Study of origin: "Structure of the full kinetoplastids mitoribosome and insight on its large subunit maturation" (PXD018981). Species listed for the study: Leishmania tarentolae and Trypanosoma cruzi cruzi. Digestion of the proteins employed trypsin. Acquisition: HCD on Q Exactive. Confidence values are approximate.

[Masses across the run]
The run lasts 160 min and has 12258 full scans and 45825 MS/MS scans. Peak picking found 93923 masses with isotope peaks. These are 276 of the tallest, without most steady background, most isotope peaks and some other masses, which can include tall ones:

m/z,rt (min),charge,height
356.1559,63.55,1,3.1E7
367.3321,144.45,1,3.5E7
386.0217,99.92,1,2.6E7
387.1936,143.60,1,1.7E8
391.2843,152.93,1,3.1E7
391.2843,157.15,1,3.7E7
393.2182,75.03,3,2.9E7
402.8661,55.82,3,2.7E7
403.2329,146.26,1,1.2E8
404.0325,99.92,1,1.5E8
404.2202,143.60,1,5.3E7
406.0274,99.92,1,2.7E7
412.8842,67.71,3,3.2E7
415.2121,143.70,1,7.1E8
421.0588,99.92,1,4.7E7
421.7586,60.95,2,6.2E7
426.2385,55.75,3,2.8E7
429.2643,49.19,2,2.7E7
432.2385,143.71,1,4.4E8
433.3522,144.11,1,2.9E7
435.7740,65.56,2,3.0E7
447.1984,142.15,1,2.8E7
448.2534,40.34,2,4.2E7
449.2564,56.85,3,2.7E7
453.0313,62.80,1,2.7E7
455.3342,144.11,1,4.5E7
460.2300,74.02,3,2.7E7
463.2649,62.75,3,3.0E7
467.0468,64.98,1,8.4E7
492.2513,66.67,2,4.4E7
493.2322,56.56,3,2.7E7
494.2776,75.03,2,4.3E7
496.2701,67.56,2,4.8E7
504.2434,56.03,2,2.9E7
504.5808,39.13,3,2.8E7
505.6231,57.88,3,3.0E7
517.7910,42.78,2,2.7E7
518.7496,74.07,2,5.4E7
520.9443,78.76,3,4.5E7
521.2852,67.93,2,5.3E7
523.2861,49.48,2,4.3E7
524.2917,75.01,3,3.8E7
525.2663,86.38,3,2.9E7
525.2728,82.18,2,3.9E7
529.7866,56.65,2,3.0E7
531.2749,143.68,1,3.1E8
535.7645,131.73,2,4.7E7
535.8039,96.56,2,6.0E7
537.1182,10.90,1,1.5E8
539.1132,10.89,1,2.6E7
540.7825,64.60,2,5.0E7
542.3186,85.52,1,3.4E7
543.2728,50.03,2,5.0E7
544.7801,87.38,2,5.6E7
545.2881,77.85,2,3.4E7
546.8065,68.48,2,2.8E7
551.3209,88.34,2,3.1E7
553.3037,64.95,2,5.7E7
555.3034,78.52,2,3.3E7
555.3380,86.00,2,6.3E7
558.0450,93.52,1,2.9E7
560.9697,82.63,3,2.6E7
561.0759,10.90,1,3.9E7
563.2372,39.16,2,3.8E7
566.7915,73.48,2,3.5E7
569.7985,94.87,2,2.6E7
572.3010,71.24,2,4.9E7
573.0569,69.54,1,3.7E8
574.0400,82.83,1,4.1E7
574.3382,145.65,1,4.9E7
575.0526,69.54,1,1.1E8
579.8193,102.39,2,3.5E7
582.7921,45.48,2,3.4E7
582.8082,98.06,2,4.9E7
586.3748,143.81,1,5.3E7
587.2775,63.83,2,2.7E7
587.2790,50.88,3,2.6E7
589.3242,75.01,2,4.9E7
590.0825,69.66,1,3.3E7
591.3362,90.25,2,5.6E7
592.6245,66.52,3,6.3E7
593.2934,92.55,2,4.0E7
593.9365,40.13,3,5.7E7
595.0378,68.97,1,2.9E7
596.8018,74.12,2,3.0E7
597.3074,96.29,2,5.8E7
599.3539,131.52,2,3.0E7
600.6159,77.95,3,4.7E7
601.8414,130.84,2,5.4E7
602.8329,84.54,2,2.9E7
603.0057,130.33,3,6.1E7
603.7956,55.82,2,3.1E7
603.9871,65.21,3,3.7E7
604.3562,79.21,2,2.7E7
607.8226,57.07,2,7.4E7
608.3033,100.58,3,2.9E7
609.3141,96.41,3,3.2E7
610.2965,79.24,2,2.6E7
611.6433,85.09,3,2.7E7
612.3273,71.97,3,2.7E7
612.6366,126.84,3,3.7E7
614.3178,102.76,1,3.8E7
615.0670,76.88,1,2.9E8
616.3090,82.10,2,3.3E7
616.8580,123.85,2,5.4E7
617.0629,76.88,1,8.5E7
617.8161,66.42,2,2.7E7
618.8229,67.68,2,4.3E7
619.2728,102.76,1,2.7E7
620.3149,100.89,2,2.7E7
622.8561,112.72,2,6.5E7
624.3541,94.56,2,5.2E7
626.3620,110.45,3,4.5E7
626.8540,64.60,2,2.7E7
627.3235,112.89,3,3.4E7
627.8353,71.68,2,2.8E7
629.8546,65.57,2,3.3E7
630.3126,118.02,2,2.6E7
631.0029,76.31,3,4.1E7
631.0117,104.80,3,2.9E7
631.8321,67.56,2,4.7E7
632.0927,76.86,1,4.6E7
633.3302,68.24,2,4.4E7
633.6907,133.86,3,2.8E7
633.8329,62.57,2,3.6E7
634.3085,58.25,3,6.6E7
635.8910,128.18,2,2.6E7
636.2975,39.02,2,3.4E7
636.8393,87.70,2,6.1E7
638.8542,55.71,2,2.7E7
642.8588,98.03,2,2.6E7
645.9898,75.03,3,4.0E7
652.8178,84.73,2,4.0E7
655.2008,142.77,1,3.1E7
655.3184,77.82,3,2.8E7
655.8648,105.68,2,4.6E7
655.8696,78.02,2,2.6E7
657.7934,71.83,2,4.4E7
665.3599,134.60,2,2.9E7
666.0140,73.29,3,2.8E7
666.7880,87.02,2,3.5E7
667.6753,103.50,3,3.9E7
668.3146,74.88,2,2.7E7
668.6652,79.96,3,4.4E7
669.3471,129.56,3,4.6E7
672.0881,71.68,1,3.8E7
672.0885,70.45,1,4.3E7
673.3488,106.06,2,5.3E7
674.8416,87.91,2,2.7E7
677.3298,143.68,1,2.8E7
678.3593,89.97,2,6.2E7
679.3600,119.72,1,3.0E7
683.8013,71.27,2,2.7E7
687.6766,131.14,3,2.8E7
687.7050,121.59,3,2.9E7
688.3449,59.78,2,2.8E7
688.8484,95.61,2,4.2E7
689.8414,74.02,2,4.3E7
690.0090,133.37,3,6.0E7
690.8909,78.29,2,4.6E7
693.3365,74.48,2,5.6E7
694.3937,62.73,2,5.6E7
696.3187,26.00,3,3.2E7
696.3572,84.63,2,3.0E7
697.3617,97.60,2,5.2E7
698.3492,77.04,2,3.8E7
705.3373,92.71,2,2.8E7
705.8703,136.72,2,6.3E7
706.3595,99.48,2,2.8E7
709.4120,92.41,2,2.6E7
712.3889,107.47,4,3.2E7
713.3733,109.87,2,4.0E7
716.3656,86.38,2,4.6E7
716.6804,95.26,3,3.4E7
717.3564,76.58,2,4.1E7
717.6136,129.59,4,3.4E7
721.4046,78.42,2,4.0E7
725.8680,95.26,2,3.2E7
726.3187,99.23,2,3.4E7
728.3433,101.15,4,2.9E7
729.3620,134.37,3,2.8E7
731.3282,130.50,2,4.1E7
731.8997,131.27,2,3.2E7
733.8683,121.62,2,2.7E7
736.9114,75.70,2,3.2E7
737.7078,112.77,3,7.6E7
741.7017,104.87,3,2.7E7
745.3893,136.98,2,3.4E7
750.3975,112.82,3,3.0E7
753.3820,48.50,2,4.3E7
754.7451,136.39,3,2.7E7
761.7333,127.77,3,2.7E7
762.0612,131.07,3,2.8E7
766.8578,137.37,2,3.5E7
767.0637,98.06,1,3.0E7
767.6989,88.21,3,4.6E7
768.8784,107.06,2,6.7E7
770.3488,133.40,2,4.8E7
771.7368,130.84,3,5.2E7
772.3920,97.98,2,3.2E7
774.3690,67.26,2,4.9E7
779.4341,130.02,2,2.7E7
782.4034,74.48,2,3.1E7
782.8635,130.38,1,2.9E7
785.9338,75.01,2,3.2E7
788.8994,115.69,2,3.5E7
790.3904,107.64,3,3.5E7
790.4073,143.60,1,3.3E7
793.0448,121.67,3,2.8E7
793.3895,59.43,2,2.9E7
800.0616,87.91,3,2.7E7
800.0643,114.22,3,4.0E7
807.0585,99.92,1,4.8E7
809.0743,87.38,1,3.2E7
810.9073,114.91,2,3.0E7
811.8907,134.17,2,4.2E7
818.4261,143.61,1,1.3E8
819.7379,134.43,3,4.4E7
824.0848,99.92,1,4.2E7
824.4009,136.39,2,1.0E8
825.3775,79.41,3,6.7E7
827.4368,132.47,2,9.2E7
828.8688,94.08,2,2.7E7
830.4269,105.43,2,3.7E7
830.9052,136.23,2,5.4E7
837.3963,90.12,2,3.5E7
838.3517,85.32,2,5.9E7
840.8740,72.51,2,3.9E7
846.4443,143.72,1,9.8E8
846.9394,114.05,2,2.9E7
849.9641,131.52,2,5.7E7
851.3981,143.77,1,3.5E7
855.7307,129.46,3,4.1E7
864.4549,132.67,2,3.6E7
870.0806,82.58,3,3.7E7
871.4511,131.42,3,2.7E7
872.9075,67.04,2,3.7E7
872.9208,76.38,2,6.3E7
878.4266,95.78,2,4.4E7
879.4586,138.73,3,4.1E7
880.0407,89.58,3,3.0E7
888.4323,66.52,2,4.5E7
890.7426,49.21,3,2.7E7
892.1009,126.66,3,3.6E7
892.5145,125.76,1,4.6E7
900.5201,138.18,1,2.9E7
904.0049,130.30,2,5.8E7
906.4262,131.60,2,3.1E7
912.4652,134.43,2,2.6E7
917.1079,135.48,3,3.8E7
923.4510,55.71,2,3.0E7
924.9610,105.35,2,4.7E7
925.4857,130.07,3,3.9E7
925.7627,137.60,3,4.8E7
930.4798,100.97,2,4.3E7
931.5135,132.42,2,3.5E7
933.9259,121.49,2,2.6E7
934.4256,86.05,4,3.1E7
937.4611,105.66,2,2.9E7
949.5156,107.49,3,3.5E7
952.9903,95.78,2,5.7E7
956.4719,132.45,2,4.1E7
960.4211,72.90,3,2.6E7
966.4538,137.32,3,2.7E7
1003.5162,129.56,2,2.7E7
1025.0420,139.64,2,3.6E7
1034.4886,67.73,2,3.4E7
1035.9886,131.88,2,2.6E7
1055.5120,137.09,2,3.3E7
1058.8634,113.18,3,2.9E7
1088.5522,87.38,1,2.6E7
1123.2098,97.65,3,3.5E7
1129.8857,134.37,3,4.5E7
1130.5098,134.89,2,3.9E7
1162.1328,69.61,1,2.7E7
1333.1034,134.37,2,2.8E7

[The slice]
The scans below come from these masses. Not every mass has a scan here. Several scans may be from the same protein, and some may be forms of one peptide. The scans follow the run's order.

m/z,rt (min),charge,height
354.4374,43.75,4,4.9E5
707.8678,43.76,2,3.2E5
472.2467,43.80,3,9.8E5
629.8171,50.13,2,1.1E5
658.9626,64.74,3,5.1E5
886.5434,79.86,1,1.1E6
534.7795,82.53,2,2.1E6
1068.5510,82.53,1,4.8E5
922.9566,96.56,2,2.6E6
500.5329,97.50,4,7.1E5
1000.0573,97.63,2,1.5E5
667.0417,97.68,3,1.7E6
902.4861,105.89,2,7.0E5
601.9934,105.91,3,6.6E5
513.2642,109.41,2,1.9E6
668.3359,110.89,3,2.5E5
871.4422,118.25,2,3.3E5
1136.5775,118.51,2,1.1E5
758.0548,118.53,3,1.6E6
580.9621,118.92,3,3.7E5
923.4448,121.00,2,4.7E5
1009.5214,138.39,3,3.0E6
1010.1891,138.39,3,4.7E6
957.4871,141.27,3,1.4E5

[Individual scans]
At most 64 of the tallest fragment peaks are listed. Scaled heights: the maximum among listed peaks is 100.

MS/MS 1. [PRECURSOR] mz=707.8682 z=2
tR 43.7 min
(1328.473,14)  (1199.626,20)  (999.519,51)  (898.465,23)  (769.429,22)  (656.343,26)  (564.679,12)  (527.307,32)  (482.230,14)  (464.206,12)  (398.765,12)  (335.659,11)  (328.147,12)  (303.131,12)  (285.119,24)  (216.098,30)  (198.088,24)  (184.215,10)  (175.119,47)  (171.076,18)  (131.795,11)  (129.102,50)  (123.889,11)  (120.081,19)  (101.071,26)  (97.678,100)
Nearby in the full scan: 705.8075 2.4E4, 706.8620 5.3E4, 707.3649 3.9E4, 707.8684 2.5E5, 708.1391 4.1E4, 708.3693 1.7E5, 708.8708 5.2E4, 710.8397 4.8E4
Assignments: y1 +R (175.119), y4 +HSK (527.307), y5 +E (656.343), y6 +L (769.429), y7 +E (898.465), y8 +T (999.519), y10 +SL (1199.626), b2 +QS (216.098), b3 +S (303.131), b2-H2O (198.088), b3-H2O (285.119), a1 (101.071)
Peptide candidates:
#1 QSSLTELEHSKR, almost certain

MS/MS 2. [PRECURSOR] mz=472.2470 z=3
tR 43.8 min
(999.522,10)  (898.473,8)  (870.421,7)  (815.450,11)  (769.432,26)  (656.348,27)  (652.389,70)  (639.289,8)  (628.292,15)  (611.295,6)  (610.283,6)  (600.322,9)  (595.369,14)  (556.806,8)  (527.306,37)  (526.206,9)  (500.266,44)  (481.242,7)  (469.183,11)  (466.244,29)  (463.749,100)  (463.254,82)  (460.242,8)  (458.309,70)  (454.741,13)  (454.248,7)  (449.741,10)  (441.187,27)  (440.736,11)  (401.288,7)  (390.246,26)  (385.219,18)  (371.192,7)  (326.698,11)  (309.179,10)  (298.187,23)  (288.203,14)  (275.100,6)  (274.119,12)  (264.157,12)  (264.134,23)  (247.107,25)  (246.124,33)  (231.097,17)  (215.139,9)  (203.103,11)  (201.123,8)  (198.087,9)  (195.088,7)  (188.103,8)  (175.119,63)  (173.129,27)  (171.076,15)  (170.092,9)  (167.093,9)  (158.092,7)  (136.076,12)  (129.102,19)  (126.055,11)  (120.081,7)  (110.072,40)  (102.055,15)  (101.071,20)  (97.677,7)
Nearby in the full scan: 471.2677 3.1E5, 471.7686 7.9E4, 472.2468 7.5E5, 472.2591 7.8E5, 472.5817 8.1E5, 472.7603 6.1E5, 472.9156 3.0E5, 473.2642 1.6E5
Same neutral mass as scan 1, at another charge and at about the same time. Shared peaks include that scan's y1, y4, y5, y6, y7 and y8.
Assignments: y1 +R (175.119), y3 +SK (390.246), y4 +H (527.306), y4^2+ (264.157), y5 +E (656.348), y6 +L (769.432), y6^2+ (385.219), y7 +E (898.473), y7^2+ (449.741), y8 +T (999.522), y8^2+ (500.266), y9^2+ +L (556.806), y10^2+ +S (600.322), y1-NH3 (158.092), y7-H2O^2+ (440.736), b2-H2O (198.087), b6-H2O (628.292), b8-H2O (870.421), a1 (101.071), a2 (188.103), prec-H2O^3+ (466.244), immonium E (102.055), immonium H (110.072)
Peptide candidates:
#1 QSSLTELEHSKR, almost certain
Apparently also in the isolation window: QYGHGILR/2 at m/z 472.26, with y2 (288.203), y3 (401.288), y4 (458.309), y5 (595.369), y6 (652.389), y7 (815.450)

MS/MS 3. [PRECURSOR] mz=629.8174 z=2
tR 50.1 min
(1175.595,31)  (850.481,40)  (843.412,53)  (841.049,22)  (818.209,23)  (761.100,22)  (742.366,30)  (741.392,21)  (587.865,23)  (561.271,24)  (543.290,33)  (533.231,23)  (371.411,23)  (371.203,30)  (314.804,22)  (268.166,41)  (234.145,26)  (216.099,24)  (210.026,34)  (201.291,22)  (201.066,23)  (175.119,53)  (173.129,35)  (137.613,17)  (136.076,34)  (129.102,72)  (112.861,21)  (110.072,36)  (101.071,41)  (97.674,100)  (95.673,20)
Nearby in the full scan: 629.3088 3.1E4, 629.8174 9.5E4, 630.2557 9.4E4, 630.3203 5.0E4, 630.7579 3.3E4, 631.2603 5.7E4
Compared with scan 2, the neutral mass is about 156.10 Da lighter. Moved by the same mass: scan 2's y3 to 234.145 (y2 here), y4 to 371.203 (y3 here), y7 to 742.366 (y6 here), y8 to 843.412 (y7 here).
Assignments: y2 +SK (234.145), y3 +H (371.203), y6 +ELE (742.366), y7 +T (843.412), b2 +QS (216.099), y1-H2O (129.102), b7-H2O (741.392), a1 (101.071), immonium H (110.072)
Peptide candidates:
#1 QSSLTELEHSK, highly likely

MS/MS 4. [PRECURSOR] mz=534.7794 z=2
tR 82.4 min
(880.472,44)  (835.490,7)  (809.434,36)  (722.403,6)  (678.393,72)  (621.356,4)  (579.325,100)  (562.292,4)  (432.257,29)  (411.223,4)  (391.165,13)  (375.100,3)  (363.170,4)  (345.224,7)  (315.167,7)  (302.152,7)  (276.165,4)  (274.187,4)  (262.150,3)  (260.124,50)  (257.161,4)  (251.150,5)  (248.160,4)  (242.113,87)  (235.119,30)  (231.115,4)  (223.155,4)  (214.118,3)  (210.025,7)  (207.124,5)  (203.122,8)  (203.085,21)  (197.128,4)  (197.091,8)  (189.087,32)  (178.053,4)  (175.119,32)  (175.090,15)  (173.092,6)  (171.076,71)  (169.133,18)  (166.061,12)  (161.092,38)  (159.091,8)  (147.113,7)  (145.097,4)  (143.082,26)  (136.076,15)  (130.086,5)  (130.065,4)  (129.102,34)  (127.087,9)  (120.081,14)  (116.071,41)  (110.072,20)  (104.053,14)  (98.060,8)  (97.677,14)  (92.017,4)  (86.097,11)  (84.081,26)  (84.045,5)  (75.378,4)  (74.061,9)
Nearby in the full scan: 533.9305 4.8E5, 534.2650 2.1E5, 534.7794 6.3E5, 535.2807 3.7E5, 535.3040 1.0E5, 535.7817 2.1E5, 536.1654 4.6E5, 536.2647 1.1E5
Assignments: y1 +R (175.119), y2 +V (274.187), y3 +A (345.224), y4 +S (432.257), y5 +F (579.325), y6 +V (678.393), y7 +M (809.434), y8 +A (880.472), b2 +ST (189.087), b3 +A (260.124), b4 +M (391.165), y2-NH3 (257.161), b2-H2O (171.076), b3-H2O (242.113), a2 (161.092), a4 (363.170), internal-TA-CO (145.097), internal-TA (173.092), internal-AM-CO (175.090), internal-AM (203.085), internal-MV-CO (203.122), internal-MV (231.115), internal-AMV (302.152), immonium T (74.061), immonium M (104.053), immonium F (120.081)
Peptide candidates:
#1 STAMVFSAVR, almost certain

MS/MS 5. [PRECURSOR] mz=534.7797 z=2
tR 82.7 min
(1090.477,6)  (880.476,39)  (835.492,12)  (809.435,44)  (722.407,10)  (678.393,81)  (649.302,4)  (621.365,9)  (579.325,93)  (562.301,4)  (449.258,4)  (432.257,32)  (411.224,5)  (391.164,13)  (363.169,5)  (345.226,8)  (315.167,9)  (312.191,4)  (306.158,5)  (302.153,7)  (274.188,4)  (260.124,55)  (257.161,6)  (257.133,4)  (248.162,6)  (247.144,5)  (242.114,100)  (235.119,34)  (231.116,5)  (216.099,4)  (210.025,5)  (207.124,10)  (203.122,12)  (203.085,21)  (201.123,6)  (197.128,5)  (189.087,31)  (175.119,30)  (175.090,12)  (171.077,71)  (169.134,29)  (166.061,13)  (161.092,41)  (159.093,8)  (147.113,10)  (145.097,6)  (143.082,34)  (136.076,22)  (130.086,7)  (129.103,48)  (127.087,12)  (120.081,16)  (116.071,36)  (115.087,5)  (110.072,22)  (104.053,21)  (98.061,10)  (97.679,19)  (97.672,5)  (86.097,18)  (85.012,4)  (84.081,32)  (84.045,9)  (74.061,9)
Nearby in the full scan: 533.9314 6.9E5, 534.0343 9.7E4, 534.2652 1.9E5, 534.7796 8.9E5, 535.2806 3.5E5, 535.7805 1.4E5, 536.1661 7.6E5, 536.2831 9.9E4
The same precursor as scan 4 and at about the same time. The peaks in common include scan 4's y1, y2, y3, y4, y5, y6, y7 and y8.
Assignments: y1 +R (175.119), y2 +V (274.188), y3 +A (345.226), y4 +S (432.257), y5 +F (579.325), y6 +V (678.393), y7 +M (809.435), y8 +A (880.476), b2 +ST (189.087), b3 +A (260.124), b4 +M (391.164), y2-NH3 (257.161), y5-NH3 (562.301), b2-H2O (171.077), b3-H2O (242.114), a2 (161.092), a4 (363.169), internal-AM-CO (175.090), internal-AM (203.085), internal-MV-CO (203.122), internal-MV (231.116), internal-VF (247.144), internal-AMV (302.153), immonium T (74.061), immonium M (104.053), immonium F (120.081)
Peptide candidates:
#1 STAMVFSAVR, almost certain

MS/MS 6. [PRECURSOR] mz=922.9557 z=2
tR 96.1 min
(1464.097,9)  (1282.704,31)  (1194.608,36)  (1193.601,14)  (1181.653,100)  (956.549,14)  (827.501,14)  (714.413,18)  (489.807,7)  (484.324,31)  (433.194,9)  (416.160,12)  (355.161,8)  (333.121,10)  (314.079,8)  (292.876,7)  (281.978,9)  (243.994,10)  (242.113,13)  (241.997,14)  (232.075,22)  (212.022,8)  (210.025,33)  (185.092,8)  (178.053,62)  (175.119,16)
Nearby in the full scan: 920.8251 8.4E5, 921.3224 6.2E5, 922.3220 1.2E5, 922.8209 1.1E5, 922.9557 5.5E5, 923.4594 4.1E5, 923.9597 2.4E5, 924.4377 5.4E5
Assignments: y1 +R (175.119), y4 +PVL (484.324), y6 +TE (714.413), y7 +L (827.501), y8 +E (956.549), y10 +PQ (1181.653), y11 +T (1282.704), b2 +AC(+57.02) (232.075), b3 +T (333.121), b4-H2O (416.160), internal-PQE (355.161), internal-TTET (433.194)
Peptide candidates:
#1 AC(+57.02)TTETPQELTEPVLR, almost certain

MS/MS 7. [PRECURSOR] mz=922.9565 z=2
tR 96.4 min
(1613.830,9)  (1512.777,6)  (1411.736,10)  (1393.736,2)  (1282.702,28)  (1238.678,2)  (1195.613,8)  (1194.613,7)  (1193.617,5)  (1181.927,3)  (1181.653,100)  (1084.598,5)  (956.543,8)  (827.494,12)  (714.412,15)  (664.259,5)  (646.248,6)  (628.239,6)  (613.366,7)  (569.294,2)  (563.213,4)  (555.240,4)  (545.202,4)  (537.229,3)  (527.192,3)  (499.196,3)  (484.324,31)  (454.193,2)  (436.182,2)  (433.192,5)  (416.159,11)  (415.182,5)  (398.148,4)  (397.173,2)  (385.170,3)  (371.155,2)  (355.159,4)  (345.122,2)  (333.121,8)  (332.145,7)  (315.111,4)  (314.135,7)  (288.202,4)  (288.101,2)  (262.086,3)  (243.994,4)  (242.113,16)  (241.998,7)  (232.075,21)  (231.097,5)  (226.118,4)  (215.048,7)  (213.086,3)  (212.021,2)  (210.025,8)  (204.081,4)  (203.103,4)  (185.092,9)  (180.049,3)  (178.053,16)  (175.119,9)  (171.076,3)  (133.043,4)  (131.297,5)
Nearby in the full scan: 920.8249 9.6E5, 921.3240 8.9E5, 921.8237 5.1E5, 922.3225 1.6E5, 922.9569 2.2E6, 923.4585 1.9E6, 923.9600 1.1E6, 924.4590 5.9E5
Same precursor as scan 6 and at about the same time. Recurring here: that scan's b3, y1, y4, y6, y7, y8, y10 and y11.
Assignments: y1 +R (175.119), y2 +L (288.202), y4 +PV (484.324), y5 +E (613.366), y6 +T (714.412), y7 +L (827.494), y8 +E (956.543), y9 +Q (1084.598), y10 +P (1181.653), y11 +T (1282.702), y12 +E (1411.736), y13 +T (1512.777), y14 +T (1613.830), b2 +AC(+57.02) (232.075), b3 +T (333.121), b5 +TE (563.213), b6 +T (664.259), y12-H2O (1393.736), b3-H2O (315.111), b4-H2O (416.159), b5-H2O (545.202), b6-H2O (646.248), a2 (204.081), internal-TT-H2O (185.092), internal-TT (203.103), internal-TE-H2O (213.086), internal-PQ (226.118), internal-TE (231.097), internal-C(+57.02)T (262.086), internal-TTE-H2O (314.135), internal-TTE (332.145), internal-PQE (355.159), internal-TTET (433.192), internal-PQELT (569.294), immonium C(cam) (133.043)
Peptide candidates:
#1 AC(+57.02)TTETPQELTEPVLR, almost certain

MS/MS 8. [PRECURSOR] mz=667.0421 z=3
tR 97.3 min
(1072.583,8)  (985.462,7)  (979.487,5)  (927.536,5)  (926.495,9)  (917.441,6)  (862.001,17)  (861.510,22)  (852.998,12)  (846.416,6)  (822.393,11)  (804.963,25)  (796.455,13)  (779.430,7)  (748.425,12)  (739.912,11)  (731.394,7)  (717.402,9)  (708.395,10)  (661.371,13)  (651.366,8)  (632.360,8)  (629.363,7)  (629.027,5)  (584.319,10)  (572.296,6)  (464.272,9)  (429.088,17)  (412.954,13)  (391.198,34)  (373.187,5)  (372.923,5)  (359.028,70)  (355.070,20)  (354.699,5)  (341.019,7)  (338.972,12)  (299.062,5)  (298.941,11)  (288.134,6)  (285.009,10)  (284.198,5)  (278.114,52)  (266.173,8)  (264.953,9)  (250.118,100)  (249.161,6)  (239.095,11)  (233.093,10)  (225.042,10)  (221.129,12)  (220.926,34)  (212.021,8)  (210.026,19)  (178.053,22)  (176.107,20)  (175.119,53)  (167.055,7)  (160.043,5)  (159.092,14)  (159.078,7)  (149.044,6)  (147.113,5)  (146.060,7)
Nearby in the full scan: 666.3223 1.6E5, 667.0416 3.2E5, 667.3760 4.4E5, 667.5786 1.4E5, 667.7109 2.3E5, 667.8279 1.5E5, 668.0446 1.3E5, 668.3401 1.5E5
Assignments: y1 +R (175.119), y4^2+ +ISR (266.173), y6 +GE (717.402), y8 +PL (927.536), y8^2+ (464.272), y13^2+ (748.425), y14^2+ +L (804.963), y15^2+ +L (861.510), y16^3+ +Y (629.027), b2 +NY (278.114), b3 +L (391.198), b9 (1072.583), y13-NH3^2+ (739.912), y14-NH3^2+ (796.455), y15-NH3^2+ (852.998), b3-H2O (373.187), a2 (250.118), prec-NH3^3+ (661.371), y16^3+ iso1 (629.363)
Peptide candidates:
#1 NYLLSERPVPLGEISRR, highly likely
Apparently also in the isolation window: FTGASSAEDDARSGYILFAGPNHKR/4 at m/z 667.58, with y5 (651.366), y6 (708.395), y7 (779.430), y8 (926.495)

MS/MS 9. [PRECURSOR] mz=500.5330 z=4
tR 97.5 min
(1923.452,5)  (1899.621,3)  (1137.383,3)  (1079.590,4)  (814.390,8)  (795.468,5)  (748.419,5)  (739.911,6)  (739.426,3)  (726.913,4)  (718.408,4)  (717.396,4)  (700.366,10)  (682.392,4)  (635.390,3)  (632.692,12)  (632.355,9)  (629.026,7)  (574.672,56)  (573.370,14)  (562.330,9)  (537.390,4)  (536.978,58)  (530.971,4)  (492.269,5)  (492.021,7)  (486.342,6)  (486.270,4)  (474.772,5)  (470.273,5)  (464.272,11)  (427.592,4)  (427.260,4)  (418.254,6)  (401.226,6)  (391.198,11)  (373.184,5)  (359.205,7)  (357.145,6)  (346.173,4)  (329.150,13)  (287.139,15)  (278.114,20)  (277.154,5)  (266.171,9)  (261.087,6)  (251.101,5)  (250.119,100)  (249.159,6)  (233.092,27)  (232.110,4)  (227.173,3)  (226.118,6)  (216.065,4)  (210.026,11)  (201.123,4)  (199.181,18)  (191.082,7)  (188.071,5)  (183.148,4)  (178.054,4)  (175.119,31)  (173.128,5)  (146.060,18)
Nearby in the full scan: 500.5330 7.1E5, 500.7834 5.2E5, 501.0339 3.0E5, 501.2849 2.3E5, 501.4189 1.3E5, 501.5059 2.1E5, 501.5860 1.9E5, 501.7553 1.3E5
The same neutral mass as scan 8, at another charge and at about the same time. Recurring here: scan 8's b2, b3, y1, y4^2+, y6, y8^2+, y13^2+ and y16^3+.
Assignments: y1 +R (175.119), y3 +SR (418.254), y4^2+ +I (266.171), y6 +GE (717.396), y6^2+ (359.205), y8^2+ +PL (464.272), y10^2+ +PV (562.330), y11^3+ +R (427.260), y12^3+ +E (470.273), y13^2+ +S (748.419), y14^3+ +L (536.978), y15^3+ +L (574.672), y16^3+ +Y (629.026), b2 +NY (278.114), b3 +L (391.198), y3-NH3 (401.226), y6-NH3 (700.366), y13-NH3^2+ (739.911), b2-NH3 (261.087), b3-H2O (373.184), b4-H2O (486.270), a2 (250.119), internal-LS-CO (173.128), internal-LL-CO (199.181), internal-LS (201.123), internal-LL (227.173), internal-YL-CO (249.159), internal-YL (277.154), y11^3+ iso1 (427.592)
Peptide candidates:
#1 NYLLSERPVPLGEISRR, almost certain

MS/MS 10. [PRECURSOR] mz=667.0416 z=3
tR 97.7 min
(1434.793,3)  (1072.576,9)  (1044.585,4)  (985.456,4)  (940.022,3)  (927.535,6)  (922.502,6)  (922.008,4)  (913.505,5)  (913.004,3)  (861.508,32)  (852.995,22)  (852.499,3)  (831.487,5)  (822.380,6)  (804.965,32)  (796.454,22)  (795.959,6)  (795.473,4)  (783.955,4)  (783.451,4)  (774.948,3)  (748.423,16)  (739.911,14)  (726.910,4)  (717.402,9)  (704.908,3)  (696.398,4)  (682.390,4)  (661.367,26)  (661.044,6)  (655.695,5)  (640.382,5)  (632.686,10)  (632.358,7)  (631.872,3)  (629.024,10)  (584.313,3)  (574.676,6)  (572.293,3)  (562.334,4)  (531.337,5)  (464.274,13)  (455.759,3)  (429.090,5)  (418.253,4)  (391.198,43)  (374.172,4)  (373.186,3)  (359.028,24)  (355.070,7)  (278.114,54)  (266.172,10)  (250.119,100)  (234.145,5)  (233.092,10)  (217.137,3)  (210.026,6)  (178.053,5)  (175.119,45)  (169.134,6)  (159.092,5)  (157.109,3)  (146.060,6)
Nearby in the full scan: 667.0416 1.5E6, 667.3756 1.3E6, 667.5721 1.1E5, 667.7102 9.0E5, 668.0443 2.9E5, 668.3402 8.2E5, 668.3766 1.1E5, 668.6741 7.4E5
Same neutral mass as scan 9, in a different charge state and at about the same time. The peaks in common include scan 9's y3, y4^2+, y6, y8^2+, y10^2+, y13^2+, y15^3+ and y16^3+.
Assignments: y1 +R (175.119), y3 +SR (418.253), y4 +I (531.337), y4^2+ (266.172), y6 +GE (717.402), y8 +PL (927.535), y8^2+ (464.274), y10^2+ +PV (562.334), y11^2+ +R (640.382), y12^2+ +E (704.908), y13^2+ +S (748.423), y14^2+ +L (804.965), y15^2+ +L (861.508), y15^3+ (574.676), y16^3+ +Y (629.024), b2 +NY (278.114), b3 +L (391.198), b9 (1072.576), b16^2+ (913.004), y1-H2O (157.109), y8-NH3^2+ (455.759), y11-NH3^2+ (631.872), y12-NH3^2+ (696.398), y13-NH3^2+ (739.911), y14-H2O^2+ (795.959), y14-NH3^2+ (796.454), y15-H2O^2+ (852.499), y15-NH3^2+ (852.995), b3-H2O (373.186), b3-NH3 (374.172), a2 (250.119), a9 (1044.585), prec-H2O^3+ (661.044), prec-NH3^3+ (661.367), b16^2+ iso1 (913.505)
Peptide candidates:
#1 NYLLSERPVPLGEISRR, almost certain

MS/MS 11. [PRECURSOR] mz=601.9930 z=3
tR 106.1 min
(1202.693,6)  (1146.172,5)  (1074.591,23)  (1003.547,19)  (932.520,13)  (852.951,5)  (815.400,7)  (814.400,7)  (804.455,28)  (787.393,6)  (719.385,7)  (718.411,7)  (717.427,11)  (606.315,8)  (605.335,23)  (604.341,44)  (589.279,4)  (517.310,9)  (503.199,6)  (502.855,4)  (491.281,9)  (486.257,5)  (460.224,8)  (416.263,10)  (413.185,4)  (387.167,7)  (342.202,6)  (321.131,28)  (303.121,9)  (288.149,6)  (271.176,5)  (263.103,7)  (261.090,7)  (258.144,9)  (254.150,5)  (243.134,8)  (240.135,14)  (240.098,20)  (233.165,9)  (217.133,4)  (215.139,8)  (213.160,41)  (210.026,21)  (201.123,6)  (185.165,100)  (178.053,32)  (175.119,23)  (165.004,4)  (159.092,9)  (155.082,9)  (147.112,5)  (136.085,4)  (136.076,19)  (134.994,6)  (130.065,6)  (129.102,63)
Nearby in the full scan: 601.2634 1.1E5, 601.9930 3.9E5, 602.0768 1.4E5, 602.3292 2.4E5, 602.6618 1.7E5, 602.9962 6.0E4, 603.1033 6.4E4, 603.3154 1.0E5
Assignments: y1 +R (175.119), y3 +LQ (416.263), y4 +T (517.310), y5 +S (604.341), y6 +L (717.427), y7 +S (804.455), y8 +Q (932.520), y9 +A (1003.547), y10 +A (1074.591), y11 +K (1202.693), y15^2+ (852.951), b2 +VL (213.160), b3 +E (342.202), a2 (185.165), internal-SL (201.123), internal-TL (215.139), internal-EK-H2O (240.135), internal-LE (243.134), internal-EK (258.144), internal-EM (261.090), internal-KAA (271.176), internal-MEKA (460.224)
Peptide candidates:
#1 VLEMEKAAQSLSTLQR, almost certain

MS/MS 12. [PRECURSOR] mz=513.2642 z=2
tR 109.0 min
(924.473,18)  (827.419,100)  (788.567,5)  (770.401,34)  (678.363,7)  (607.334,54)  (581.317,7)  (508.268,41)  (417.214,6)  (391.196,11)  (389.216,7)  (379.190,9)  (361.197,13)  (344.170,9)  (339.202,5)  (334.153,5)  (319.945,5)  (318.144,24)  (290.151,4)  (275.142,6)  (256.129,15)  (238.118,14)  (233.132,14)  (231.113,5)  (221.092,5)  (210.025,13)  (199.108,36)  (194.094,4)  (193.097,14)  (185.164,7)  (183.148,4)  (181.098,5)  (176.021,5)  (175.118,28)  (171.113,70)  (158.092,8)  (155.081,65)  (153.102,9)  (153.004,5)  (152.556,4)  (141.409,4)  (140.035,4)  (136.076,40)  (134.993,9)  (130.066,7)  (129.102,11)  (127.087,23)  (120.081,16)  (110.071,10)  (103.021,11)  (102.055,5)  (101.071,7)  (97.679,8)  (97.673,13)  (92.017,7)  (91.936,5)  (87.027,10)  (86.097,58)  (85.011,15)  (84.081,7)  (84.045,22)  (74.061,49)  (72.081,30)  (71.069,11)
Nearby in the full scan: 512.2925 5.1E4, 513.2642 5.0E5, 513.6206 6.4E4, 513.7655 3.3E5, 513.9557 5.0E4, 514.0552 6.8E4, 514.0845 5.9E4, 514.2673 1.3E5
Assignments: y1 +R (175.118), y2 +W (361.197), y3 +F (508.268), y4 +V (607.334), y5 +Y (770.401), y6 +G (827.419), y7 +P (924.473), b2 +TP (199.108), b3 +G (256.129), y1-NH3 (158.092), y2-NH3 (344.170), b2-H2O (181.098), b3-H2O (238.118), a1 (74.061), a2 (171.113), internal-PG-CO (127.087), internal-PG (155.081), internal-GY-CO (193.097), internal-GY (221.092), internal-PGY (318.144), internal-FW (334.153), internal-PGYV (417.214), immonium V (72.081), immonium F (120.081), immonium Y (136.076)
Peptide candidates:
#1 TPGYVFWR, almost certain

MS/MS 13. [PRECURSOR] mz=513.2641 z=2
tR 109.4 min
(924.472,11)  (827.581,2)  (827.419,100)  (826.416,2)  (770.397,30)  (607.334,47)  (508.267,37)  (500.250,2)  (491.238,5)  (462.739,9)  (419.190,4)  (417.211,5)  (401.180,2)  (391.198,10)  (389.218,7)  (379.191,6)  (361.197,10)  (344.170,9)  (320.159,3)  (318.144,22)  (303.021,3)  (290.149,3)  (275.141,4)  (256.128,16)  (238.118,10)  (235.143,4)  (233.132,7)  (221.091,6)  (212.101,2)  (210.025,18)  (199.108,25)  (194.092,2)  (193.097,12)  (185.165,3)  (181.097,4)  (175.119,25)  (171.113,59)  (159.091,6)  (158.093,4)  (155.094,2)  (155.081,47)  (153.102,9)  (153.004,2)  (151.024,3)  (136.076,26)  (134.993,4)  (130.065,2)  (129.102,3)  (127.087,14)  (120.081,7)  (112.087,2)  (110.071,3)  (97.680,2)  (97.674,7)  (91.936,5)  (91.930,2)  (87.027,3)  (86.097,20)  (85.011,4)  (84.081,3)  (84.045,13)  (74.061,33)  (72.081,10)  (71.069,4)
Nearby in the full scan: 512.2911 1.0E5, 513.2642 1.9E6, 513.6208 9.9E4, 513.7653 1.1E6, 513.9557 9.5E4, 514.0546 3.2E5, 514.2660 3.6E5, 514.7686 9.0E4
Same precursor as scan 12 and at about the same time. The peaks in common include scan 12's b3, y1, y2, y3, y4, y5, y6 and y7.
Assignments: y1 +R (175.119), y2 +W (361.197), y3 +F (508.267), y4 +V (607.334), y5 +Y (770.397), y6 +G (827.419), y7 +P (924.472), y7^2+ (462.739), b2 +TP (199.108), b3 +G (256.128), b4 +Y (419.190), y1-NH3 (158.093), y2-NH3 (344.170), y3-NH3 (491.238), b2-H2O (181.097), b3-H2O (238.118), b4-H2O (401.180), b5-H2O (500.250), a1 (74.061), a2 (171.113), a4 (391.198), internal-PG-CO (127.087), internal-PG (155.081), internal-GY-CO (193.097), internal-GY (221.091), internal-PGY (318.144), internal-GYV (320.159), internal-PGYV (417.211), immonium V (72.081), immonium R-NH3 (112.087), immonium F (120.081), immonium Y (136.076), immonium W (159.091)
Peptide candidates:
#1 TPGYVFWR, almost certain

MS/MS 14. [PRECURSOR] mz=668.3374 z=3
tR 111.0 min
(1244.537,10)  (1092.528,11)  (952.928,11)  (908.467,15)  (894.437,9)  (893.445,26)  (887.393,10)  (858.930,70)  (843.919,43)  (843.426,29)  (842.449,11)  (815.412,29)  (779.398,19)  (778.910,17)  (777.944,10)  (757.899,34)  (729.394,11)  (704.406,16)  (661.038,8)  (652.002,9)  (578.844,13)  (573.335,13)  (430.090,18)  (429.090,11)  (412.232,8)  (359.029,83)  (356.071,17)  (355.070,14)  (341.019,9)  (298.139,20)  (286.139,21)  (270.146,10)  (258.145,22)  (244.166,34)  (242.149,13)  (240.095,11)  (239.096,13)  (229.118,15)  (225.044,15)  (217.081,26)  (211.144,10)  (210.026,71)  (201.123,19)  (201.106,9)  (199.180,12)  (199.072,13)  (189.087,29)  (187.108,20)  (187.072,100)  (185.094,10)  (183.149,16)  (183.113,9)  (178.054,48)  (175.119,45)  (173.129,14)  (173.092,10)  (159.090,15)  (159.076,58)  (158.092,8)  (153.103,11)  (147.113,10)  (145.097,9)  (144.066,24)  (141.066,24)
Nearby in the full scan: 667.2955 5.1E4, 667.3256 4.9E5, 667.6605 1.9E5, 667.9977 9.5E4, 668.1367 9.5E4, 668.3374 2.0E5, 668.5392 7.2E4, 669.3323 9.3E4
Assignments: y1 +R (175.119), y10^2+ (578.844), y13^2+ +GED (729.394), y14^2+ +G (757.899), y15^2+ +D (815.412), y16^2+ +S (858.930), y17^2+ +V (908.467), b2 +GE (187.072), b3 +V (286.139), y1-NH3 (158.092), y7-NH3 (842.449), a2 (159.076), a3 (258.145)
Peptide candidates:
#1 GEVSDGGEDAILSEALQRR selected as M+1, highly likely

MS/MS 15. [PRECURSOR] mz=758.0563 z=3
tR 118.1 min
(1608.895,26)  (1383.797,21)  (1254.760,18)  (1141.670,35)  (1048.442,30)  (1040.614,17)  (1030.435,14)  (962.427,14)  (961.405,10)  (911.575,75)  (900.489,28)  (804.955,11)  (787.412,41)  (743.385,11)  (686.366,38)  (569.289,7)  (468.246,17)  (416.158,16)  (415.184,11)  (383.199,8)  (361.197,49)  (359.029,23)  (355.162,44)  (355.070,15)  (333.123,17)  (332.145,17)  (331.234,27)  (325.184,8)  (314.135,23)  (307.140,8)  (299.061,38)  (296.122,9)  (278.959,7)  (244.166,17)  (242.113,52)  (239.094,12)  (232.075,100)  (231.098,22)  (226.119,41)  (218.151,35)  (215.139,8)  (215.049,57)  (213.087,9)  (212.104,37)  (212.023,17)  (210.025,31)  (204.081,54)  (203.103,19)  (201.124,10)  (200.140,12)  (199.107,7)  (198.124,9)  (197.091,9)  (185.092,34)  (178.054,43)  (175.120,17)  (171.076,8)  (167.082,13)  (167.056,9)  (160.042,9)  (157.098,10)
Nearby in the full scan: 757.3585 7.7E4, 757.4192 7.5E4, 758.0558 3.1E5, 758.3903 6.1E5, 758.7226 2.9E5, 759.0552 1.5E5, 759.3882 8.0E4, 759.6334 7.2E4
Compared with scan 7, this peptide measures about 427.25 Da heavier. The peaks in common include that scan's b2 and b3. Shifted by that mass: scan 7's y4 to 911.575 (y8 here), y5 to 1040.614 (y9 here), y6 to 1141.670 (y10 here), y7 to 1254.760 (y11 here), y8 to 1383.797 (y12 here).
Assignments: y2 +AK (218.151), y3 +L (331.234), y8 (911.575), y9 +E (1040.614), y10 +T (1141.670), y11 +L (1254.760), y12 +E (1383.797), y14 +PQ (1608.895), y14^2+ (804.955), b2 +AC(+57.02) (232.075), b3 +T (333.123), y2-H2O (200.140), y2-NH3 (201.124), b4-H2O (416.158), a2 (204.081), internal-TTE-H2O (314.135), internal-TTE (332.145), internal-PQE (355.162), internal-PQEL (468.246)
Peptide candidates:
#1 AC(+57.02)TTETPQELTEPVLRDLAK, almost certain

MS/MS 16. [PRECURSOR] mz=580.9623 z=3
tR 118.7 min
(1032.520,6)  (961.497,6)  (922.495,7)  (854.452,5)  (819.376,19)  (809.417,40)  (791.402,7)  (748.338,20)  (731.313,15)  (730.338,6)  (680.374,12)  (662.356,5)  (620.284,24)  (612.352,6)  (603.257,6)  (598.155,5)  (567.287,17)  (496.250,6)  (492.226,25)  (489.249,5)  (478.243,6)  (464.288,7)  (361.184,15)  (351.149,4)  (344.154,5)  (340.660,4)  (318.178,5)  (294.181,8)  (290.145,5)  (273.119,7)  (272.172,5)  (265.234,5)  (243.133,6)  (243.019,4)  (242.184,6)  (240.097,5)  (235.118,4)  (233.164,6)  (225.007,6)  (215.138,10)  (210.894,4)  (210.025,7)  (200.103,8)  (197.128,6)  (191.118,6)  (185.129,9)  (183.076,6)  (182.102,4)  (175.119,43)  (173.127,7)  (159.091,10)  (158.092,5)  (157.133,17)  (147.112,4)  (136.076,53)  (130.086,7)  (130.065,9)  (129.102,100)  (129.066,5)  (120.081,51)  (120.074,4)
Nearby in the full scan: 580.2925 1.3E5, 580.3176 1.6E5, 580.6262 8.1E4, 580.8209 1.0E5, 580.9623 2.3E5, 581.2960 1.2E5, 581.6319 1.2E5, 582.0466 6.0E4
Assignments: y1 +R (175.119), y2 +D (290.145), y3 +A (361.184), y4 +M (492.226), y5 +Q (620.284), y6 +Q (748.338), y7 +A (819.376), b5 (496.250), b6 +A (567.287), b7 +L (680.374), b8 +E (809.417), b9 +L (922.495), y1-NH3 (158.092), y2-NH3 (273.119), y3-NH3 (344.154), y5-NH3 (603.257), y6-H2O (730.338), y6-NH3 (731.313), b5-H2O (478.243), b7-H2O (662.356), b8-H2O (791.402), internal-LA-CO (157.133), internal-LA (185.129), internal-AQ (200.103), internal-LE-CO (215.138), internal-LE (243.133)
Peptide candidates:
#1 GTHSLALELAQQMADR, almost certain

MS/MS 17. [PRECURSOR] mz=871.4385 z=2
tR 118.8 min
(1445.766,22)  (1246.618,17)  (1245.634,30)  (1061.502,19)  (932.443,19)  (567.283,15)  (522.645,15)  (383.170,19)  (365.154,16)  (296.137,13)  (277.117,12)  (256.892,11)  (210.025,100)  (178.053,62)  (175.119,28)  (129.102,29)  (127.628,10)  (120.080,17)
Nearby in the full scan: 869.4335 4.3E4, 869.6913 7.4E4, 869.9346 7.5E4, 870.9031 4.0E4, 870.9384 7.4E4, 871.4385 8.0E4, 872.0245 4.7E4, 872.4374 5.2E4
Assignments: y1 +R (175.119), y9 (1061.502), y11 +AL (1245.634), y13 +SL (1445.766), b3 +GTH (296.137), b4 +S (383.170), b6 +LA (567.283), b4-H2O (365.154)
Peptide candidates:
#1 GTHSLALELAQQMADR selected as M+1, highly likely

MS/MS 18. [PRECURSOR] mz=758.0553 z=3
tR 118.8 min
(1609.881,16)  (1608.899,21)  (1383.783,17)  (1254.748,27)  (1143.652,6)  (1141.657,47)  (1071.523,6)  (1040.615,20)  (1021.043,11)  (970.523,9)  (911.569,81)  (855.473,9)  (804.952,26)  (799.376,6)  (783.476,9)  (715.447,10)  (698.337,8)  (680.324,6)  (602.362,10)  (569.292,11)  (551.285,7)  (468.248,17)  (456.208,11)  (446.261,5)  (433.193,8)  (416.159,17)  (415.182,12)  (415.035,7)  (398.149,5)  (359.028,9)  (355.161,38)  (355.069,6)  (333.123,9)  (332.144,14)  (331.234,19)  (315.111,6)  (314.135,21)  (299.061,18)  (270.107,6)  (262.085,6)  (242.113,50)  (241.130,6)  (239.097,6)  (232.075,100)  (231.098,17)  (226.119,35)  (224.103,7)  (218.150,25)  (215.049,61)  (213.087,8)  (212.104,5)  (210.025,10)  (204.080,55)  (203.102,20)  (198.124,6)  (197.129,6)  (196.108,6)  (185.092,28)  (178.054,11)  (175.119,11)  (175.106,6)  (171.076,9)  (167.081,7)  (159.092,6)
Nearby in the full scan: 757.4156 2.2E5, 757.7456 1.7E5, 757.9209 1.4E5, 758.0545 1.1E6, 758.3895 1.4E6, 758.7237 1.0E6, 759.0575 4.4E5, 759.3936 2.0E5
The same precursor as scan 15. Recurring here: scan 15's y3, y8, y9, y10, y11, y12, y14 and y14^2+.
Assignments: y2 +AK (218.150), y3 +L (331.234), y4 +D (446.261), y5 +R (602.362), y6 +L (715.447), y8 +PV (911.569), y9 +E (1040.615), y10 +T (1141.657), y11 +L (1254.748), y12 +E (1383.783), y14 +PQ (1608.899), y14^2+ (804.952), y15^2+ +T (855.473), y17^2+ +TE (970.523), y18^2+ +T (1021.043), b2 +AC(+57.02) (232.075), b3 +T (333.123), b3-H2O (315.111), b4-H2O (416.159), a2 (204.080), internal-TT-CO (175.106), internal-TT-H2O (185.092), internal-PV (197.129), internal-PQ-CO (198.124), internal-TT (203.102), internal-TE-H2O (213.087), internal-PQ (226.119), internal-TE (231.098), internal-C(+57.02)T (262.085), internal-TTE-H2O (314.135), internal-TTE (332.144), internal-PQE (355.161), internal-TTET (433.193), internal-ETPQ (456.208), internal-PQEL (468.248), internal-PQELT (569.292), internal-PQELTE (698.337)
Peptide candidates:
#1 AC(+57.02)TTETPQELTEPVLRDLAK, almost certain

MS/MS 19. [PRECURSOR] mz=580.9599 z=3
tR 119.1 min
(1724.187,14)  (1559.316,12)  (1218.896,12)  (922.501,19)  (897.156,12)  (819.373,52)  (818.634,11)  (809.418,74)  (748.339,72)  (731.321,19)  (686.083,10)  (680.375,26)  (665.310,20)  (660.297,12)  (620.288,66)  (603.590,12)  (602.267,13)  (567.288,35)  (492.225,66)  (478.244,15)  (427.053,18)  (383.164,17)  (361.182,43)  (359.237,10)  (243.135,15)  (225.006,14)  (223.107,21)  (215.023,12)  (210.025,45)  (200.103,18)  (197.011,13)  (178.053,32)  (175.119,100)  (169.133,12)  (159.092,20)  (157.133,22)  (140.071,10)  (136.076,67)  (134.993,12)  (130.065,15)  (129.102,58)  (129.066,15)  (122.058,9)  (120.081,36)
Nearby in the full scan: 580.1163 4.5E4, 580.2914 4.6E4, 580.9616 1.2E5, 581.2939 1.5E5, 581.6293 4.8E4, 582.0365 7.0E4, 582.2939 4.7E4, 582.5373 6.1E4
Same precursor as scan 16 and at about the same time. Recurring here: scan 16's b8, b9, y1, y3, y4, y5, y6 and y7.
Assignments: y1 +R (175.119), y3 +AD (361.182), y4 +M (492.225), y5 +Q (620.288), y6 +Q (748.339), y7 +A (819.373), b4 (383.164), b6 +LA (567.288), b7 +L (680.375), b8 +E (809.418), b9 +L (922.501), y5-H2O (602.267), y6-NH3 (731.321), b5-H2O (478.244), internal-AQ (200.103), internal-LE (243.135)
Peptide candidates:
#1 GTHSLALELAQQMADR, almost certain

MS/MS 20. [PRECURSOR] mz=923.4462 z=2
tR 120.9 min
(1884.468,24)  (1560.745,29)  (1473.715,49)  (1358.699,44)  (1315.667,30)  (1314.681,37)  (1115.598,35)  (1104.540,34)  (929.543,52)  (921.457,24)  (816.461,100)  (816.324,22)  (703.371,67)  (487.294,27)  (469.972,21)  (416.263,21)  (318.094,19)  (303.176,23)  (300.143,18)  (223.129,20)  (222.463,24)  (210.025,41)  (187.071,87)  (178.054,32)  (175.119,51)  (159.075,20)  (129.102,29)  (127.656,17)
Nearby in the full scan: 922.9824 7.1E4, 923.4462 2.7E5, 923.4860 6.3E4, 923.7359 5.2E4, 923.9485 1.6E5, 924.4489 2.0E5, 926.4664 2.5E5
Assignments: y1 +R (175.119), y2 +Q (303.176), y3 +L (416.263), y4 +A (487.294), y6 +SE (703.371), y7 +L (816.461), y8 +I (929.543), y10 +DA (1115.598), y13 +GGE (1358.699), y14 +D (1473.715), y15 +S (1560.745), b2 +GE (187.071), a2 (159.075)
Peptide candidates:
#1 GEVSDGGEDAILSEALQR, almost certain

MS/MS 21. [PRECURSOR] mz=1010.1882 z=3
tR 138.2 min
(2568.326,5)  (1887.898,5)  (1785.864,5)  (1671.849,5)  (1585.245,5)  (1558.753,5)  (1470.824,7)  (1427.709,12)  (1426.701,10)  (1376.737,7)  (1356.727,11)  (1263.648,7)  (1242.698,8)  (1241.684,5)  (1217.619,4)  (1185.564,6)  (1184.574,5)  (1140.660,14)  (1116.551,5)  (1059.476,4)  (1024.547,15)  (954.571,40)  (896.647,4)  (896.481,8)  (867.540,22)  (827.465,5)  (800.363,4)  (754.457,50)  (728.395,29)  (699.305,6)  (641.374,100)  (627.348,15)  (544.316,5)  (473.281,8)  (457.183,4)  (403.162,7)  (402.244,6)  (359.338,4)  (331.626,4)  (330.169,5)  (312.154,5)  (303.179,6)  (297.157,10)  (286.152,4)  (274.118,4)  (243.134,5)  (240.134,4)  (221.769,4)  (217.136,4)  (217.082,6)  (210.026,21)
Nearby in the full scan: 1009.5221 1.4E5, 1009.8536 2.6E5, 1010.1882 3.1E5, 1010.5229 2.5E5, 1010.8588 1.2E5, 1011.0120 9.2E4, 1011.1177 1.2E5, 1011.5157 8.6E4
Assignments: y2 +QR (303.179), y3 +V (402.244), y4 +A (473.281), y5 +A (544.316), y6 +P (641.374), y7 +L (754.457), y8 +I (867.540), y9 +S (954.571), y10 +W (1140.660), y11 +T (1241.684), y12 +D (1356.727), b5 (627.348), b6 +T (728.395), b8 +PA (896.481), b9 +Q (1024.547), b10 +C(+57.02) (1184.574), b12 +LE (1426.701), b15 +MLD (1785.864), y2-NH3 (286.152), internal-DT (217.082), internal-PAA (240.134), internal-LE (243.134), internal-WS (274.118), internal-PAQ (297.157), internal-EVT-H2O (312.154), internal-EVT (330.169), internal-C(+57.02)LE (403.162), internal-PAQC(+57.02) (457.183), y11 iso1 (1242.698), b12 iso1 (1427.709)
Peptide candidates:
#1 RLEEVTPAQC(+57.02)LEMLDTWSILPAAVQR selected as M+2, almost certain

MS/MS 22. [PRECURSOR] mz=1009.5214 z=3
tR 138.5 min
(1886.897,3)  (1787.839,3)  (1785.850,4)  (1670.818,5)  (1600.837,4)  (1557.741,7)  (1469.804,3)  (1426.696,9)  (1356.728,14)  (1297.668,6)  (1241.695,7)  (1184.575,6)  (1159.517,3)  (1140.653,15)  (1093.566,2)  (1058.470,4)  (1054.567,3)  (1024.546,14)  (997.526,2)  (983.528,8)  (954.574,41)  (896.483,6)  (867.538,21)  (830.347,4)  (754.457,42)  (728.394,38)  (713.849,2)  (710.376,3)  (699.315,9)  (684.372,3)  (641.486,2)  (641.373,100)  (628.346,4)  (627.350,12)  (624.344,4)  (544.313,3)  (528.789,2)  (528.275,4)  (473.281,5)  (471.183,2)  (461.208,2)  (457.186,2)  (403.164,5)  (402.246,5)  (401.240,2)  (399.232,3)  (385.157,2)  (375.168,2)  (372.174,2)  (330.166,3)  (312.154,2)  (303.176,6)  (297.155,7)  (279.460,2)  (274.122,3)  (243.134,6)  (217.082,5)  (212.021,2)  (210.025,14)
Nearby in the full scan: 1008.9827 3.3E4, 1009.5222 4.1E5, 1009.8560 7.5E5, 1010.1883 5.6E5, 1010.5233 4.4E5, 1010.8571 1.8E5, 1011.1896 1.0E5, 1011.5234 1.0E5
Assignments: y2 +QR (303.176), y3 +V (402.246), y4 +A (473.281), y5 +A (544.313), y6 +P (641.373), y7 +L (754.457), y8 +I (867.538), y9 +S (954.574), y10 +W (1140.653), y11 +T (1241.695), y12 +D (1356.728), y13 +L (1469.804), y14 +M (1600.837), b3 +RLE (399.232), b4 +E (528.275), b5 +V (627.350), b6 +T (728.394), b8 +PA (896.483), b9 +Q (1024.546), b10 +C(+57.02) (1184.575), b11 +L (1297.668), b12 +E (1426.696), b12^2+ (713.849), b13 +M (1557.741), b14 +L (1670.818), b15 +D (1785.850), b16 +T (1886.897), y6-NH3 (624.344), b6-H2O (710.376), internal-DT (217.082), internal-LE (243.134), internal-C(+57.02)L (274.122), internal-PAQ (297.155), internal-EVT-H2O (312.154), internal-EVT (330.166), internal-LEE (372.174), internal-TWS (375.168), internal-C(+57.02)LE-H2O (385.157), internal-C(+57.02)LE (403.164), internal-PAQC(+57.02) (457.186), internal-MLDT (461.208), internal-PAQC(+57.02)LE (699.315)
Peptide candidates:
#1 RLEEVTPAQC(+57.02)LEMLDTWSILPAAVQR, almost certain

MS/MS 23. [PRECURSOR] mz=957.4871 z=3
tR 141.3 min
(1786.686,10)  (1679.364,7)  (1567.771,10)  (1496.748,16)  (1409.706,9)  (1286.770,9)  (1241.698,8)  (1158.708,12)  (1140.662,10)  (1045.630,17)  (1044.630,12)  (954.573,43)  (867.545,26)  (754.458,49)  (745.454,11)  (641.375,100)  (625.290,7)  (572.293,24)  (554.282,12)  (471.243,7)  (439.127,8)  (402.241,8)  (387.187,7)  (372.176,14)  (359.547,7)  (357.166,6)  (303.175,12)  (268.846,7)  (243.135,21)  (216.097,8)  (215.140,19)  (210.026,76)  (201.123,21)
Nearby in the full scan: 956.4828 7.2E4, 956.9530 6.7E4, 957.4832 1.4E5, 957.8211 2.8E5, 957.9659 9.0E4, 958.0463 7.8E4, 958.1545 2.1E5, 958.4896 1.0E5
Against scan 22, this peptide measures about 156.10 Da lighter. The peaks in common include that scan's y2, y3, y6, y7, y8, y9, y10 and y11. Moved by the same mass: that scan's b3 to 243.135 (b2 here), b4 to 372.176 (b3 here), b5 to 471.243 (b4 here), b6 to 572.293 (b5 here).
Assignments: y2 +QR (303.175), y3 +V (402.241), y6 +PAA (641.375), y7 +L (754.458), y8 +I (867.545), y9 +S (954.573), y10 +W (1140.662), y11 +T (1241.698), b2 +LE (243.135), b3 +E (372.176), b4 +V (471.243), b5 +T (572.293), b5-H2O (554.282), a2 (215.140), internal-VT (201.123)
Peptide candidates:
#1 LEEVTPAQC(+57.02)LEMLDTWSILPAAVQR, almost certain

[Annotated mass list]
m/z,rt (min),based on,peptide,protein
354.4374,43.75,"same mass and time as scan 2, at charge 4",QSSLTELEHSKR,Mitochondrial RNA binding complex 1 subunit (A0A640KEJ1)
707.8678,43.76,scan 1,QSSLTELEHSKR,Mitochondrial RNA binding complex 1 subunit (A0A640KEJ1)
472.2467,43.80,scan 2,QSSLTELEHSKR,Mitochondrial RNA binding complex 1 subunit (A0A640KEJ1)
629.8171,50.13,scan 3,QSSLTELEHSK,Mitochondrial RNA binding complex 1 subunit (A0A640KEJ1)
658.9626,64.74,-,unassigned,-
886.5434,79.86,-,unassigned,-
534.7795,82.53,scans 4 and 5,STAMVFSAVR,Mitochondrial RNA binding complex 1 subunit (A0A640KEJ1)
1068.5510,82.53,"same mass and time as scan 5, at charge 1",STAMVFSAVR,Mitochondrial RNA binding complex 1 subunit (A0A640KEJ1)
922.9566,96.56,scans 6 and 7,AC(+57.02)TTETPQELTEPVLR,Mitochondrial RNA binding complex 1 subunit (A0A640KEJ1)
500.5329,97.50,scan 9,NYLLSERPVPLGEISRR,Mitochondrial RNA binding complex 1 subunit (A0A640KEJ1)
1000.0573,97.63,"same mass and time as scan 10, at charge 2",NYLLSERPVPLGEISRR,Mitochondrial RNA binding complex 1 subunit (A0A640KEJ1)
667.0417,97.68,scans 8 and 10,NYLLSERPVPLGEISRR,Mitochondrial RNA binding complex 1 subunit (A0A640KEJ1)
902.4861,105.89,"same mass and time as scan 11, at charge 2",VLEMEKAAQSLSTLQR,Mitochondrial RNA binding complex 1 subunit (A0A640KEJ1)
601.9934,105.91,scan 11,VLEMEKAAQSLSTLQR,Mitochondrial RNA binding complex 1 subunit (A0A640KEJ1)
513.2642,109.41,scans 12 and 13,TPGYVFWR,Mitochondrial RNA binding complex 1 subunit (A0A640KEJ1)
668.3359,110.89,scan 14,GEVSDGGEDAILSEALQRR selected as M+1,Mitochondrial RNA binding complex 1 subunit (A0A640KEJ1)
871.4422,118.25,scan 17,GTHSLALELAQQMADR selected as M+1,Mitochondrial RNA binding complex 1 subunit (A0A640KEJ1)
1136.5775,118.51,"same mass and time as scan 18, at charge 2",AC(+57.02)TTETPQELTEPVLRDLAK,Mitochondrial RNA binding complex 1 subunit (A0A640KEJ1)
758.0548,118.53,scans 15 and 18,AC(+57.02)TTETPQELTEPVLRDLAK,Mitochondrial RNA binding complex 1 subunit (A0A640KEJ1)
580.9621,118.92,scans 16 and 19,GTHSLALELAQQMADR,Mitochondrial RNA binding complex 1 subunit (A0A640KEJ1)
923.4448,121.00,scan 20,GEVSDGGEDAILSEALQR,Mitochondrial RNA binding complex 1 subunit (A0A640KEJ1)
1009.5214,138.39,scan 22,RLEEVTPAQC(+57.02)LEMLDTWSILPAAVQR,Mitochondrial RNA binding complex 1 subunit (A0A640KEJ1)
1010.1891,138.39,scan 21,RLEEVTPAQC(+57.02)LEMLDTWSILPAAVQR selected as M+2,Mitochondrial RNA binding complex 1 subunit (A0A640KEJ1)
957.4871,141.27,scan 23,LEEVTPAQC(+57.02)LEMLDTWSILPAAVQR,Mitochondrial RNA binding complex 1 subunit (A0A640KEJ1)

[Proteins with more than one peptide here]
- Scans 1, 2, 3, 4, 5, 6, 7, 8, 9, 10, 11, 12, 13, 14, 15, 16, 17, 18, 19, 20, 21, 22 and 23: 13 peptides of Mitochondrial RNA binding complex 1 subunit (LtaPh_1615700, A0A640KEJ1). These scans cover residues 13-49, 171-216, 250-268, 284-309 and 391-406 of its 571 residues.